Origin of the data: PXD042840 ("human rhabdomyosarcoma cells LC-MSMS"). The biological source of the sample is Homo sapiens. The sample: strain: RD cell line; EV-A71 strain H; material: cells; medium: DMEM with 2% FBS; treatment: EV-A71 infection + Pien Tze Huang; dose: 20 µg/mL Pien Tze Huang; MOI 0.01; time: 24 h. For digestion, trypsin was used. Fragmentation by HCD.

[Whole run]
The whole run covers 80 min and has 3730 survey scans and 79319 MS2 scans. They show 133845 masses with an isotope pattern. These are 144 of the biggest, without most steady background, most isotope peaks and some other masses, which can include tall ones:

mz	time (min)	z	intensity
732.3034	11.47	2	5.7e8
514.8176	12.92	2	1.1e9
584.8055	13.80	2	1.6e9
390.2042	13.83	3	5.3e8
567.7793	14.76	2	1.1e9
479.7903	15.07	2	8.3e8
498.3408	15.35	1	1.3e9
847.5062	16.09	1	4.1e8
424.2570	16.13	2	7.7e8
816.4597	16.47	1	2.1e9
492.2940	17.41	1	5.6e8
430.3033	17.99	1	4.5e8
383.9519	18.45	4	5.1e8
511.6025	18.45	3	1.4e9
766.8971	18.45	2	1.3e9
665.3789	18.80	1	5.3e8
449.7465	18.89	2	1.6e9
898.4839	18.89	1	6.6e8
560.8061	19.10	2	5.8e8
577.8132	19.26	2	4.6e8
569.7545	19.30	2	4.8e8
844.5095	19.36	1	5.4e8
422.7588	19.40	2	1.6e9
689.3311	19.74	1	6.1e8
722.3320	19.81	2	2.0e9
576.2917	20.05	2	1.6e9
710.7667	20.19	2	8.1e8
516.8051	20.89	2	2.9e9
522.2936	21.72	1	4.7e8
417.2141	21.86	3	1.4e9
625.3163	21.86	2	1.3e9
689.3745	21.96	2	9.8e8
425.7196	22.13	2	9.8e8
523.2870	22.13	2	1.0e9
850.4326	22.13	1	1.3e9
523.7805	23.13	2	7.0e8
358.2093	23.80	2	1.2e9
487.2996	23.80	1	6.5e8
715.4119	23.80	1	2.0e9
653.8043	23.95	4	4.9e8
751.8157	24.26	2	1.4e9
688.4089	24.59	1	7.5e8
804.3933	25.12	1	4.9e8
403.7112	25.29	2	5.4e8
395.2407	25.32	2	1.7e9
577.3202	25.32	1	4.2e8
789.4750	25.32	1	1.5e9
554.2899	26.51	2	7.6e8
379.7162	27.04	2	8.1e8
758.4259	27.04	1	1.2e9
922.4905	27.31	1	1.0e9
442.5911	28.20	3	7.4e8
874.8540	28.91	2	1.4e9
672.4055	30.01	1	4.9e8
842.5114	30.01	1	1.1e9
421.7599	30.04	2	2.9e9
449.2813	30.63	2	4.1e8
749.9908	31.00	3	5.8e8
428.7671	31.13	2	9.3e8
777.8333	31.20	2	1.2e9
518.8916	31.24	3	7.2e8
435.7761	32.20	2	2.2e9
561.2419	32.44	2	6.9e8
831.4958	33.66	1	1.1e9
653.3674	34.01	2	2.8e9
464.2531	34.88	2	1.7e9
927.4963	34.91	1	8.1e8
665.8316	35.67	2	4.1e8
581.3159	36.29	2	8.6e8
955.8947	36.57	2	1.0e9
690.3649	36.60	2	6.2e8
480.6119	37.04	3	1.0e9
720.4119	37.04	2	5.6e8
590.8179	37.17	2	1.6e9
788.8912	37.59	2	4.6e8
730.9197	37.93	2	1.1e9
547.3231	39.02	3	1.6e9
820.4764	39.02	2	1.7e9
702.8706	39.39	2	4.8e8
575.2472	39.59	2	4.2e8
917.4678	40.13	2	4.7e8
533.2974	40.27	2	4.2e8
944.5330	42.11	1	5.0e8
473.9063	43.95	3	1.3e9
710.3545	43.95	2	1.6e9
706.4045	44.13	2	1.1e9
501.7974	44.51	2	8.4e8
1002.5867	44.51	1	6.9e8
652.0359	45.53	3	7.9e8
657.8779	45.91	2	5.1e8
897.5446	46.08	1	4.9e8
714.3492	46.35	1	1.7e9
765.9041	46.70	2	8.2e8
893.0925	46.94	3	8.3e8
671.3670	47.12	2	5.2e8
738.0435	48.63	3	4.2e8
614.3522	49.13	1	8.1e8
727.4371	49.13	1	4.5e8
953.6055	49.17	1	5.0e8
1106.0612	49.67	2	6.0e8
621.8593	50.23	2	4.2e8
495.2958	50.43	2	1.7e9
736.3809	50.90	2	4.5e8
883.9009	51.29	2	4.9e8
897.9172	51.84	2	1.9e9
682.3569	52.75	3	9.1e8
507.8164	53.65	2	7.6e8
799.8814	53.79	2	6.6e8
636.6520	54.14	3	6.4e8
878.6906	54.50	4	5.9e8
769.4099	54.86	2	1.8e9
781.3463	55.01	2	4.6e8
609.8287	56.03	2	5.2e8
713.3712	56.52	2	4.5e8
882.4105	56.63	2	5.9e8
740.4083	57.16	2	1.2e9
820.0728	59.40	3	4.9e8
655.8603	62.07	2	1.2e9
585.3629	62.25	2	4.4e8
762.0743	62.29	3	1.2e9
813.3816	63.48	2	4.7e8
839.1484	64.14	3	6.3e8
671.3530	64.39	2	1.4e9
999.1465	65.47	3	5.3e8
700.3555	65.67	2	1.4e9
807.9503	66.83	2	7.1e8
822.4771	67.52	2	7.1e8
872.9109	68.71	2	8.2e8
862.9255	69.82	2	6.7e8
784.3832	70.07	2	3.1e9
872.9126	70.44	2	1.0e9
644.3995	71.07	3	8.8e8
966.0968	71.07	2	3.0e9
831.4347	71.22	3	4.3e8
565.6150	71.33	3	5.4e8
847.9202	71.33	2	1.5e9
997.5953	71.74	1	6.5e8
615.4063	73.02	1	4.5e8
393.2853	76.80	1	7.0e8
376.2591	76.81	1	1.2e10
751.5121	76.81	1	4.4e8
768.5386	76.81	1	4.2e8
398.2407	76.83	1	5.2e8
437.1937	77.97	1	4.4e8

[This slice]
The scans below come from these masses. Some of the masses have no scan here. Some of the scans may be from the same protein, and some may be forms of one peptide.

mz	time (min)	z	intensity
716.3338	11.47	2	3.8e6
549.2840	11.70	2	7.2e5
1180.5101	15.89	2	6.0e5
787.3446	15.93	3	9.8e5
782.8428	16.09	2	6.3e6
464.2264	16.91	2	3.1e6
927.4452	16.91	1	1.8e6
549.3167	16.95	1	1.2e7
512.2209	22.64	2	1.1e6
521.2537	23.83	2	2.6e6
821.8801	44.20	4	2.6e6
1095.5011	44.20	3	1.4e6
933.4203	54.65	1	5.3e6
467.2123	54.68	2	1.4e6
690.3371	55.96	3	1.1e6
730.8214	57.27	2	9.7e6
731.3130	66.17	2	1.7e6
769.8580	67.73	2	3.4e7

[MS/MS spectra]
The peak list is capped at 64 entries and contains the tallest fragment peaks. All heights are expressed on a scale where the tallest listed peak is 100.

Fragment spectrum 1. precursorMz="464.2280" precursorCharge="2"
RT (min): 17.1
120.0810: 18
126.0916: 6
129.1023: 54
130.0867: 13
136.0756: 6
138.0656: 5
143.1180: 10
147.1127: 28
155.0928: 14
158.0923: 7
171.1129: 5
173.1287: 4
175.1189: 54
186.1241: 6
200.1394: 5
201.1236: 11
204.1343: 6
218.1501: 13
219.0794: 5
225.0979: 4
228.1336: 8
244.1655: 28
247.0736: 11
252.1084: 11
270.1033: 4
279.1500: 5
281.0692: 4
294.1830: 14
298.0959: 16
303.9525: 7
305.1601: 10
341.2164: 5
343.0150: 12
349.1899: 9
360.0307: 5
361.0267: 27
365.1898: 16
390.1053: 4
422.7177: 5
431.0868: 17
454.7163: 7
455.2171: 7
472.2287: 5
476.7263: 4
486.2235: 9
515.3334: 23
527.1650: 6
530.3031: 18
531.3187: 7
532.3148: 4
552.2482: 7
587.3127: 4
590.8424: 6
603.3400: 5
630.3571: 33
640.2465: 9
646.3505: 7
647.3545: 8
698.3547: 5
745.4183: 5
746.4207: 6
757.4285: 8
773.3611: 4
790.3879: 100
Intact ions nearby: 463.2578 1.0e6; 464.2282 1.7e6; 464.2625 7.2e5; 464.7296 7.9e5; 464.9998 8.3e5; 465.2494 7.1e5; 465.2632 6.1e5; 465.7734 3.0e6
Peak assignments:
mz,ion
175.1189,y1
515.3334,y4
630.3571,y5
790.3879,y6
298.0959,b2
527.1650,b4
640.2465,b5
158.0923,y1-NH3
773.3611,y6-NH3
270.1033,a2
455.2171,precursor-H2O++
341.2164,internal-NLL
390.1053,internal-C(+57.02)DN
Top hit: HC(+57.02)DNLLR
Estimated probability: 90%
Also possible: HC(+57.02)DLQVR (5%)
More than one peptide fits the precursor and some of the fragments.
Source protein: Acylglycerol kinase, mitochondrial (AGK, Q53H12)

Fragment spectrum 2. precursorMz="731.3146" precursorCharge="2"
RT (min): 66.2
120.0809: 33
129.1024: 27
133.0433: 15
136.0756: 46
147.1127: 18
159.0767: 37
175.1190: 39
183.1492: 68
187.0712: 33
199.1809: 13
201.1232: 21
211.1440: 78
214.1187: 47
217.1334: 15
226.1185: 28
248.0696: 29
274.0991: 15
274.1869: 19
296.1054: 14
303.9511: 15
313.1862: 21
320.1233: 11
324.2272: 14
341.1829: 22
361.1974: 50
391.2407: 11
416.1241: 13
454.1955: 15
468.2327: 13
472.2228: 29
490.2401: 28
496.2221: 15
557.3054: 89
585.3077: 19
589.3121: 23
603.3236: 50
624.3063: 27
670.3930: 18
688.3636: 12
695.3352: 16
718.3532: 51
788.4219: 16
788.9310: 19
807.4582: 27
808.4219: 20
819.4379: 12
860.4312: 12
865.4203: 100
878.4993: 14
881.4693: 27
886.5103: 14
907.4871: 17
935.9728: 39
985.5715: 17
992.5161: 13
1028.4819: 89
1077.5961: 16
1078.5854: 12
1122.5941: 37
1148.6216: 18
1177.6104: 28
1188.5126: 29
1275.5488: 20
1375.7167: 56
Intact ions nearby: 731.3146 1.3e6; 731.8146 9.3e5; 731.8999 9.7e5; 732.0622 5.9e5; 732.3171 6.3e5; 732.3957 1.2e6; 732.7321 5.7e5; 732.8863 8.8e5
Peak assignments:
mz,ion
175.1190,y1
361.1974,y2
490.2401,y3
603.3236,y4
718.3532,y5
865.4203,y6
1028.4819,y7
1188.5126,y8
1275.5488,y9
187.0712,b2
585.3077,y4-H2O
416.1241,b4-H2O
159.0767,a2
120.0809,immonium F
133.0433,immonium C(cam)
136.0756,immonium Y
Top hit: N(+0.98)ASC(+57.02)YFDIEWR
Estimated probability: 98%
Source protein: Fascin (FSCN1, Q16658)

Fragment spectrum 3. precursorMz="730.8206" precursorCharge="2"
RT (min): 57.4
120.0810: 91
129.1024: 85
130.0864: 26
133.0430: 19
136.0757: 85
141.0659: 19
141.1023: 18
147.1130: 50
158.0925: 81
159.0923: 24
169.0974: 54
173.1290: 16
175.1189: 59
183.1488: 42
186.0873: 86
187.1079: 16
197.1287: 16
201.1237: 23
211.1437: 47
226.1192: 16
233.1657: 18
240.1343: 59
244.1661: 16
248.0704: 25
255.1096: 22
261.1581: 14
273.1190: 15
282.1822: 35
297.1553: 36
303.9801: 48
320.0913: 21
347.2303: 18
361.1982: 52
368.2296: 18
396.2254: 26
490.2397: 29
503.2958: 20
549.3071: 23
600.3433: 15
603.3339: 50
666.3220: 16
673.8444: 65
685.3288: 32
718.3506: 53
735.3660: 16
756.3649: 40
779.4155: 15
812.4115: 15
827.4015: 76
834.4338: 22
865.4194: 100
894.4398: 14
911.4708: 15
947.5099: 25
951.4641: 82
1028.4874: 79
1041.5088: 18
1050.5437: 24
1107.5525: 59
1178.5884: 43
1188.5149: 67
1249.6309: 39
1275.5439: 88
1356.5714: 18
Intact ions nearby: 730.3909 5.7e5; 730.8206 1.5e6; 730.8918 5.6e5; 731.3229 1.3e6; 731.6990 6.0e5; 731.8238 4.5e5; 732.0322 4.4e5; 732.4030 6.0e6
Compared with scan 2, this peptide measures about 0.99 Da lighter. The peaks in common include that scan's y1, y2, y3, y5, y6, y7, y8 and y9. Moved by the same mass: scan 2's b2 to 186.0873.
Peak assignments:
mz,ion
175.1189,y1
361.1982,y2
490.2397,y3
718.3506,y5
865.4194,y6
1028.4874,y7
1188.5149,y8
1275.5439,y9
186.0873,b2
273.1190,b3
255.1096,b3-H2O
158.0925,a2
248.0704,internal-SC(+57.02)
120.0810,immonium F
133.0430,immonium C(cam)
136.0757,immonium Y
159.0923,immonium W
Top hit: NASC(+57.02)YFDIEWR
Estimated probability: 99%
Source protein: Fascin (FSCN1, Q16658)

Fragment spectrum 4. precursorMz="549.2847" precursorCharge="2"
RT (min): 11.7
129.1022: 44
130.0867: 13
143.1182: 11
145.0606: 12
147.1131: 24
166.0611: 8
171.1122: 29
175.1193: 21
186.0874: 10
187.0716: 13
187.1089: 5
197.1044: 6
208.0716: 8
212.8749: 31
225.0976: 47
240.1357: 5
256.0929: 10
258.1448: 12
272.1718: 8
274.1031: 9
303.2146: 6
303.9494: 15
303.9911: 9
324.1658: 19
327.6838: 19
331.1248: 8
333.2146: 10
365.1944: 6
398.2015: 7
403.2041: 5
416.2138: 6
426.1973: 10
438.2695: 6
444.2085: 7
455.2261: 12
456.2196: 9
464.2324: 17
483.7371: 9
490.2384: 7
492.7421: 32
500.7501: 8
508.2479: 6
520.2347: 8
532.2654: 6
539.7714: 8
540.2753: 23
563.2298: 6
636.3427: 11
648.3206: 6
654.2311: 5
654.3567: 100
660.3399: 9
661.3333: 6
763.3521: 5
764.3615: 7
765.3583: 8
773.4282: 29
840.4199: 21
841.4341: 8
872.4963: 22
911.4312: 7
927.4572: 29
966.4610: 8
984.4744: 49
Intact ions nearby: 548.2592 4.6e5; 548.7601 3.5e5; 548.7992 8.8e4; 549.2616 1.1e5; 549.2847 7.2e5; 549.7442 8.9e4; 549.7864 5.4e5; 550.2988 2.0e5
Peak assignments:
mz,ion
147.1131,y1
333.2146,y3
654.3567,y6
327.6838,y6++
840.4199,y8
927.4572,y9
464.2324,y9++
984.4744,y10
492.7421,y10++
171.1122,b2
258.1448,b3
444.2085,b5
765.3583,b8
129.1022,y1-H2O
130.0867,y1-NH3
636.3427,y6-H2O
455.2261,y9-H2O++
966.4610,y10-H2O
483.7371,y10-H2O++
240.1357,b3-H2O
426.1973,b5-H2O
143.1182,a2
416.2138,a5
540.2753,precursor-H2O++
145.0606,internal-GS
187.0716,internal-GE
187.1089,internal-SV
197.1044,internal-SH-CO
225.0976,internal-SH
256.0929,internal-SGE-H2O
274.1031,internal-SGE
324.1658,internal-HSV
331.1248,internal-GSGE
Top hit: LGSGEPSHSVK
Estimated probability: 99%
Source protein: Arginyl-tRNA--protein transferase 1 (ATE1, O95260)

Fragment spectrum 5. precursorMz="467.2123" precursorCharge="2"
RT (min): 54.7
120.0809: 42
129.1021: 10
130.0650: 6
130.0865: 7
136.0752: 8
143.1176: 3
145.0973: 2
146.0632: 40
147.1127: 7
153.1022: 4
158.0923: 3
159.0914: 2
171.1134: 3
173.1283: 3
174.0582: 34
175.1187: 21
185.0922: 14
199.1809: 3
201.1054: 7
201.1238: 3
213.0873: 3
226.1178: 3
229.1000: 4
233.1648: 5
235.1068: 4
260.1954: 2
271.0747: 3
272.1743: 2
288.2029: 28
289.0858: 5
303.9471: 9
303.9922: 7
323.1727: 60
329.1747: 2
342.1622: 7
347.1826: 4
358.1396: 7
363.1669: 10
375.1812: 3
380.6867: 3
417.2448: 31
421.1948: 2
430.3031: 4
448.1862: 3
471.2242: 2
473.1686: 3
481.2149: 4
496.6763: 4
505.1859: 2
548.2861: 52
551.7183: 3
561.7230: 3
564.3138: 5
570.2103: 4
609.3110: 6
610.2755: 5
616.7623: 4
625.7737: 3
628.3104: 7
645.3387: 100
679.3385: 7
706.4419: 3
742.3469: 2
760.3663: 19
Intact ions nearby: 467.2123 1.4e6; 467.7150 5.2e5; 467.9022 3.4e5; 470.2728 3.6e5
Peak assignments:
mz,ion
175.1187,y1
288.2029,y2
417.2448,y3
548.2861,y4
645.3387,y5
323.1727,y5++
760.3663,y6
380.6867,y6++
174.0582,b1
289.0858,b2
158.0923,y1-NH3
628.3104,y5-NH3
271.0747,b2-H2O
146.0632,a1
358.1396,a3
185.0922,internal-DP-CO
201.1054,internal-PM-CO
213.0873,internal-DP
229.1000,internal-PM
471.2242,internal-PMEL
473.1686,internal-DPME
Top hit: (+42.01)-MDPMELR
Estimated probability: 99%
Source protein: Sodium-coupled neutral amino acid transporter 4 (SLC38A4, Q969I6)

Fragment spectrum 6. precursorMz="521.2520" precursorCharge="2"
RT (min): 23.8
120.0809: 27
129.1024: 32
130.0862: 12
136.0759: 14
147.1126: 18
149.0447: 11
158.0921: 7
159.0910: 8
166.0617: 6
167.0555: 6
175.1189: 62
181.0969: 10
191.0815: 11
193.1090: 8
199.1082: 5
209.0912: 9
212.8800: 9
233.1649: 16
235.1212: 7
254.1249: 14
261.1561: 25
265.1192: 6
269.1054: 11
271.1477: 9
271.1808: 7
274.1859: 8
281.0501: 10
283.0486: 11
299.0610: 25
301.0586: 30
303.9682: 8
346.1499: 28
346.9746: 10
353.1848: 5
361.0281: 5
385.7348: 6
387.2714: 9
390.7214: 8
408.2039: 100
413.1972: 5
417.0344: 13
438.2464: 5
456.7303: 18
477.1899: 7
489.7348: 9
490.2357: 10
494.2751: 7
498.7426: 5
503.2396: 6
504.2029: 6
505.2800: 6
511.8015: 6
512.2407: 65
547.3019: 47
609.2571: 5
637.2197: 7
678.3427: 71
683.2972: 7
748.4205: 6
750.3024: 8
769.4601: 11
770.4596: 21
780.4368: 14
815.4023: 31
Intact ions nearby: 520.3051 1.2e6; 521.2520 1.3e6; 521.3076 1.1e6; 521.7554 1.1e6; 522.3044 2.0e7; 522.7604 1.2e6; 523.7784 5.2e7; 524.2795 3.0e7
Peak assignments:
mz,ion
175.1189,y1
274.1859,y2
387.2714,y3
547.3019,y4
678.3427,y5
815.4023,y6
408.2039,y6++
456.7303,y7++
158.0921,y1-NH3
209.0912,b2-H2O
346.1499,b3-H2O
477.1899,b4-H2O
637.2197,b5-H2O
750.3024,b6-H2O
199.1082,a2
235.1212,internal-PH
269.1054,internal-HM
Top hit: EPHMC(+57.02)LVR
Estimated probability: 99%
Source protein: WD repeat-containing protein 43 (WDR43, Q15061)

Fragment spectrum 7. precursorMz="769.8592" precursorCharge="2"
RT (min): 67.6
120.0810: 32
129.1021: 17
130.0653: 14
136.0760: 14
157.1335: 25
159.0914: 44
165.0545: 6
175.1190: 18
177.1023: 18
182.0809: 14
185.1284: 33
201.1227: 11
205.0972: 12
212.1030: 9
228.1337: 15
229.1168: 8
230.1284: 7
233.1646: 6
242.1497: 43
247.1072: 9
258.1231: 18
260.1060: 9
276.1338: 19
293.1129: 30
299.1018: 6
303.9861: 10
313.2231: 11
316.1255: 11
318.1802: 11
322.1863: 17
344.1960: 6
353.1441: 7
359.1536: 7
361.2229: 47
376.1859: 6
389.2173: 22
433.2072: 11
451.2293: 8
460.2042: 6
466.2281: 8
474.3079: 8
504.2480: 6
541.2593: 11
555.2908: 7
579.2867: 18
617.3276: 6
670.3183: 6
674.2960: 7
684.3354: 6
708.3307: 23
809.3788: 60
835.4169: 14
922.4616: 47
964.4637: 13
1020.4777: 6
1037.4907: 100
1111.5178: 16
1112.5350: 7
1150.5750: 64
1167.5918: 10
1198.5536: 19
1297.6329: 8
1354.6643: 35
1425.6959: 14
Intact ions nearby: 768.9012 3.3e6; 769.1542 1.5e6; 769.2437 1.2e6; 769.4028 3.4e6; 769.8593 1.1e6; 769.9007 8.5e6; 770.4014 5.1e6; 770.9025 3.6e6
Peak assignments:
mz,ion
182.0809,y1
359.1536,b4
460.2042,b5
674.2960,b7
293.1129,y2-H2O
212.1030,b3-H2O
541.2593,b6-H2O
136.0760,immonium Y
159.0914,immonium W
Top hit: ASAETVDPASLWEY
Estimated probability: 90%
Source protein: Fascin (FSCN1, Q16658)

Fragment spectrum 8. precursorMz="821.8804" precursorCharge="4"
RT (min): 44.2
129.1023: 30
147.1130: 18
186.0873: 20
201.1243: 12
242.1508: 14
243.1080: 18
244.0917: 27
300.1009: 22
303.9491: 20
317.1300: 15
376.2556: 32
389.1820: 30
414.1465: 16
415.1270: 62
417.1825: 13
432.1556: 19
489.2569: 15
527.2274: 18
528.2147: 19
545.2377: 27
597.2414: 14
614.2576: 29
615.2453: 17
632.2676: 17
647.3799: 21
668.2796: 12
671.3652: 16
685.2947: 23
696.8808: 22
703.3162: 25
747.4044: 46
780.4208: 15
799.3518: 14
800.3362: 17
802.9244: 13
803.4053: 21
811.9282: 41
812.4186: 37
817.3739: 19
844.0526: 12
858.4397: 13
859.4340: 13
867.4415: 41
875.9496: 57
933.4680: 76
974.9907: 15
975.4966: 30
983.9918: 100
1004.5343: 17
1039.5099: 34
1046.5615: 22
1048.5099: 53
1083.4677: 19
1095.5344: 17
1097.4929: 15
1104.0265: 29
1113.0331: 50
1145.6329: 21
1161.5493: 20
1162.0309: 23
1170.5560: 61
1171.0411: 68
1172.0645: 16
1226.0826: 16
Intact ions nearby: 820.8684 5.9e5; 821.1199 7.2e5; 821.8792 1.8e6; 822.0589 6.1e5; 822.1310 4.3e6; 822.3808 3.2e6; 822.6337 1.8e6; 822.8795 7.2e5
Peak assignments:
mz,ion
147.1130,y1
376.2556,y3
647.3799,y5
1004.5343,y8
696.8808,y11++
747.4044,y12++
811.9282,y13++
875.9496,y14++
933.4680,y15++
983.9918,y16++
1048.5099,y17++
1113.0331,y18++
1170.5560,y19++
186.0873,b2
317.1300,b3
432.1556,b4
545.2377,b5
632.2676,b6
703.3162,b7
129.1023,y1-H2O
802.9244,y13-H2O++
803.4053,y13-NH3++
867.4415,y14-NH3++
974.9907,y16-H2O++
1039.5099,y17-H2O++
1104.0265,y18-H2O++
1161.5493,y19-H2O++
1162.0309,y19-NH3++
1226.0826,y20-NH3++
300.1009,b3-NH3
414.1465,b4-H2O
415.1270,b4-NH3
527.2274,b5-H2O
528.2147,b5-NH3
614.2576,b6-H2O
615.2453,b6-NH3
685.2947,b7-H2O
799.3518,b8-H2O
800.3362,b8-NH3
817.3739,precursor-H2O++++
201.1243,internal-LS
242.1508,internal-QL
243.1080,internal-NQ
244.0917,internal-QD
417.1825,internal-GMDL
975.4966,y16-H2O++ iso1
Top hit: QGMDLSANQDEETDQETFQLEIDRDTKK
Estimated probability: 99%
Source protein: Fascin (FSCN1, Q16658)

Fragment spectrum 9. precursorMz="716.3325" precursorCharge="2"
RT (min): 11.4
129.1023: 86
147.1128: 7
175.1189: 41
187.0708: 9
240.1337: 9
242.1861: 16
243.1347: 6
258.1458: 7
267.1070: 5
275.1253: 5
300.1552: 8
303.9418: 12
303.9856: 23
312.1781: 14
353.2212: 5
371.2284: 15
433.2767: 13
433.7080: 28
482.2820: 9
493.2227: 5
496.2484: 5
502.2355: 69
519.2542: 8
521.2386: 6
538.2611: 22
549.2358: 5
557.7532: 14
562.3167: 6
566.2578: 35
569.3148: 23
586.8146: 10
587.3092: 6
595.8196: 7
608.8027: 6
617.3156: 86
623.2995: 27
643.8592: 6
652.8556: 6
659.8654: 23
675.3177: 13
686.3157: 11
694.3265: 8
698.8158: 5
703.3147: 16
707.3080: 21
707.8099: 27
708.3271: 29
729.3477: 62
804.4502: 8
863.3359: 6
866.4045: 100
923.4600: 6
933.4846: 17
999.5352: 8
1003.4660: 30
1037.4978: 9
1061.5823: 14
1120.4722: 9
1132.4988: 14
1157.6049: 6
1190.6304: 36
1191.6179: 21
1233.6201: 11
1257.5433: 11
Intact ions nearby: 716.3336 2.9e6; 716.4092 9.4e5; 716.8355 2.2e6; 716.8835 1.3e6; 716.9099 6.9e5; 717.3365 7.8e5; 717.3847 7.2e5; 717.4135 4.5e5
Peak assignments:
mz,ion
175.1189,y1
312.1781,y2
482.2820,y4
569.3148,y5
729.3477,y6
866.4045,y7
433.7080,y7++
1003.4660,y8
502.2355,y8++
1132.4988,y9
623.2995,y10++
187.0708,b2
300.1552,b3
566.2578,b5
703.3147,b6
863.3359,b7
1120.4722,b10
1257.5433,b11
557.7532,y9-H2O++
538.2611,a5
675.3177,a6
707.8099,precursor-NH3++
240.1337,internal-SGL-H2O
243.1347,internal-EI
258.1458,internal-SGL
267.1070,internal-EH
275.1253,internal-HH
Top hit: GEIEHHC(+57.02)SGLHR
Estimated probability: 99%
Source protein: Golgi apparatus protein 1 (GLG1, Q92896)

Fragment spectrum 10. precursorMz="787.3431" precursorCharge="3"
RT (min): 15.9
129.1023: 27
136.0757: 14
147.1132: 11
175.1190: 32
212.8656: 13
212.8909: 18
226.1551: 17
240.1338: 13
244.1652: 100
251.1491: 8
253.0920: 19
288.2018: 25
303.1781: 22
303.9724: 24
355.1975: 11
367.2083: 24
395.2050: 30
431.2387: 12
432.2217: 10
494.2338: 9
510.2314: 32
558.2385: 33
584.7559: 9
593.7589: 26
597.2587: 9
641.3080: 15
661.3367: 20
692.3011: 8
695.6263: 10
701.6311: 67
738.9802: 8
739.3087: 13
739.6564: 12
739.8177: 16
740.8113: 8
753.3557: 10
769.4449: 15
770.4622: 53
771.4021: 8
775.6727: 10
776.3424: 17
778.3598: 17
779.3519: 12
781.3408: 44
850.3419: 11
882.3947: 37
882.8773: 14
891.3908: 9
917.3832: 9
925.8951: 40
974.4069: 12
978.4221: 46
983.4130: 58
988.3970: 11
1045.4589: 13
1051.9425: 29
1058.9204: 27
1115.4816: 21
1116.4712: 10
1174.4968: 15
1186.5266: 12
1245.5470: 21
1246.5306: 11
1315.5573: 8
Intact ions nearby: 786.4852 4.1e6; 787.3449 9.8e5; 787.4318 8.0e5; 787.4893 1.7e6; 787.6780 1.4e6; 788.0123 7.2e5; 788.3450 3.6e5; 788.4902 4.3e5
Peak assignments:
mz,ion
147.1132,y1
244.1652,y2
661.3367,y5
891.3908,y7
978.4221,y8
1115.4816,y9
558.2385,y9++
1186.5266,y10
593.7589,y10++
1315.5573,y11
739.8177,y12++
925.8951,y16++
983.4130,y17++
1051.9425,y18++
701.6311,y18+++
395.2050,b4
510.2314,b5
597.2587,b6
753.3557,b8
882.3947,b9
1045.4589,b10
1174.4968,b11
1245.5470,b12
850.3419,b16++
1058.9204,b19++
129.1023,y1-H2O
226.1551,y2-H2O
355.1975,y3-H2O
584.7559,y10-H2O++
917.3832,y16-NH3++
974.4069,y17-H2O++
240.1338,b3-H2O
367.2083,a4
781.3408,precursor-H2O+++
251.1491,internal-LH
253.0920,internal-HD
136.0757,immonium Y
Top hit: GSLHDSGVEYEAHSDDKC(+57.02)EPK
Estimated probability: 99%
Source protein: Sodium-coupled neutral amino acid transporter 4 (SLC38A4, Q969I6)

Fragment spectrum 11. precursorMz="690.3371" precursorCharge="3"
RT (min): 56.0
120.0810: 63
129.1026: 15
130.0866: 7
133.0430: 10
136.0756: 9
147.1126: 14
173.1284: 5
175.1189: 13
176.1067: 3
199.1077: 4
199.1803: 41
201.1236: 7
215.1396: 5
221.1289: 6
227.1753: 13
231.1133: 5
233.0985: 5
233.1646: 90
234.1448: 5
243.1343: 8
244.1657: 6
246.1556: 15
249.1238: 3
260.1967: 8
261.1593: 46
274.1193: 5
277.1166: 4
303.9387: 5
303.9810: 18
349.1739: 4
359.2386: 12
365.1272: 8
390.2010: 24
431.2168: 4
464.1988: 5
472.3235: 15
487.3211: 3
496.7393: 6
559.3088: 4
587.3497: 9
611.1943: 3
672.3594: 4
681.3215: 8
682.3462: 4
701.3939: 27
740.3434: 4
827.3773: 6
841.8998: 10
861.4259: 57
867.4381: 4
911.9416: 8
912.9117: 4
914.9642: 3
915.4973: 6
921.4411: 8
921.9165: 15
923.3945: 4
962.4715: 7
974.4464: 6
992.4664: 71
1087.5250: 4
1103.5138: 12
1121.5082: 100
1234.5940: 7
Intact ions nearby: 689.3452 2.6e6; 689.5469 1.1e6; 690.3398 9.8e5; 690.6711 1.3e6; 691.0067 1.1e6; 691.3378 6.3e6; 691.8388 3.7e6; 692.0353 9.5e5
Peak assignments:
mz,ion
147.1126,y1
260.1967,y2
487.3211,y4
244.1657,y4++
559.3088,y9++
841.8998,y14++
921.9165,y15++
227.1753,b2
129.1026,y1-H2O
130.0866,y1-NH3
912.9117,y15-H2O++
199.1803,a2
365.1272,internal-C(+57.02)GF
120.0810,immonium F
133.0430,immonium C(cam)
Top hit: LIC(+57.02)GFMDDC(+57.02)KNDINILK
Estimated probability: 90%
Source protein: Golgi apparatus protein 1 (GLG1, Q92896)

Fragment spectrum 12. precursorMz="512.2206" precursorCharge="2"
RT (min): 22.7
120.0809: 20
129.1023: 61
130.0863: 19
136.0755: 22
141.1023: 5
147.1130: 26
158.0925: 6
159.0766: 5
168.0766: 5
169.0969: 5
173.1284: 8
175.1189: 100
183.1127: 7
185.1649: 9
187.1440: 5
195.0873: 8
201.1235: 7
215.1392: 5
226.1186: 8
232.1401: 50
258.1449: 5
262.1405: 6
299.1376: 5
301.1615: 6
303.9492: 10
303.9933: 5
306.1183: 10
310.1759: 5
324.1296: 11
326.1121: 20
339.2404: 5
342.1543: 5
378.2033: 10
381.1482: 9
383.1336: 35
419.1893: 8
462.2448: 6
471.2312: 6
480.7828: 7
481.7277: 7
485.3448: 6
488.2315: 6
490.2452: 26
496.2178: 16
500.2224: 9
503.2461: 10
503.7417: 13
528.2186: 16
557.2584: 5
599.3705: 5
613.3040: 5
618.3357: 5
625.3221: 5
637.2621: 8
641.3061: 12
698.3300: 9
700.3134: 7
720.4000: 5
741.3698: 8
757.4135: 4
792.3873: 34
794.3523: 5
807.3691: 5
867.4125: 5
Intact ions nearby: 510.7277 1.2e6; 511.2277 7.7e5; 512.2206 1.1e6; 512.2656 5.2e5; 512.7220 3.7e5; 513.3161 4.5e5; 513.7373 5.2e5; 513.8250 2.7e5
Peak assignments:
mz,ion
175.1189,y1
326.1121,y2
383.1336,y3
496.2178,y4
700.3134,y6
419.1893,y7++
324.1296,b3
381.1482,b4
528.2186,b5
641.3061,b6
698.3300,b7
158.0925,y1-NH3
306.1183,b3-H2O
159.0766,a2
500.2224,a5
613.3040,a6
342.1543,internal-HGF
120.0809,immonium F
Top hit: GEHGFIGC(+47.98)R
Estimated probability: 90%
Source protein: Fascin (FSCN1, Q16658)

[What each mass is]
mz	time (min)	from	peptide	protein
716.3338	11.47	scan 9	GEIEHHC(+57.02)SGLHR	GLG1
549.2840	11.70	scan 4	LGSGEPSHSVK	ATE1
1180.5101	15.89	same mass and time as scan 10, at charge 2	GSLHDSGVEYEAHSDDKC(+57.02)EPK	SLC38A4
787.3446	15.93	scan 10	GSLHDSGVEYEAHSDDKC(+57.02)EPK	SLC38A4
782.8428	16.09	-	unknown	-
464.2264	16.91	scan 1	HC(+57.02)DNLLR	AGK
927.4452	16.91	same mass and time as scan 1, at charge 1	HC(+57.02)DNLLR	AGK
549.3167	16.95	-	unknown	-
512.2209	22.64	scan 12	GEHGFIGC(+47.98)R	FSCN1
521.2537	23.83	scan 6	EPHMC(+57.02)LVR	WDR43
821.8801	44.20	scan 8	QGMDLSANQDEETDQETFQLEIDRDTKK	FSCN1
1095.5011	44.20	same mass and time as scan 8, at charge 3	QGMDLSANQDEETDQETFQLEIDRDTKK	FSCN1
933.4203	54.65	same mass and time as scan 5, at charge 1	(+42.01)-MDPMELR	SLC38A4
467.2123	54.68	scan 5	(+42.01)-MDPMELR	SLC38A4
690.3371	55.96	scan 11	LIC(+57.02)GFMDDC(+57.02)KNDINILK	GLG1
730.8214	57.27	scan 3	NASC(+57.02)YFDIEWR	FSCN1
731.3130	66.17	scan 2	N(+0.98)ASC(+57.02)YFDIEWR	FSCN1
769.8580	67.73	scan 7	ASAETVDPASLWEY	FSCN1

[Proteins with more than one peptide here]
- Scans 2, 3, 7, 8 and 12: 4 peptides of Fascin (FSCN1, Q16658). These scans cover residues 277-304, 331-341, 390-398 and 480-493 of its 493 residues.
- Scans 5 and 10: 2 peptides of Sodium-coupled neutral amino acid transporter 4 (SLC38A4, Q969I6). These scans cover residues 1-7 and 304-324 of its 547 residues.
- Scans 9 and 11: 2 peptides of Golgi apparatus protein 1 (GLG1, Q92896). These scans cover residues 233-249 and 446-457 of its 1179 residues.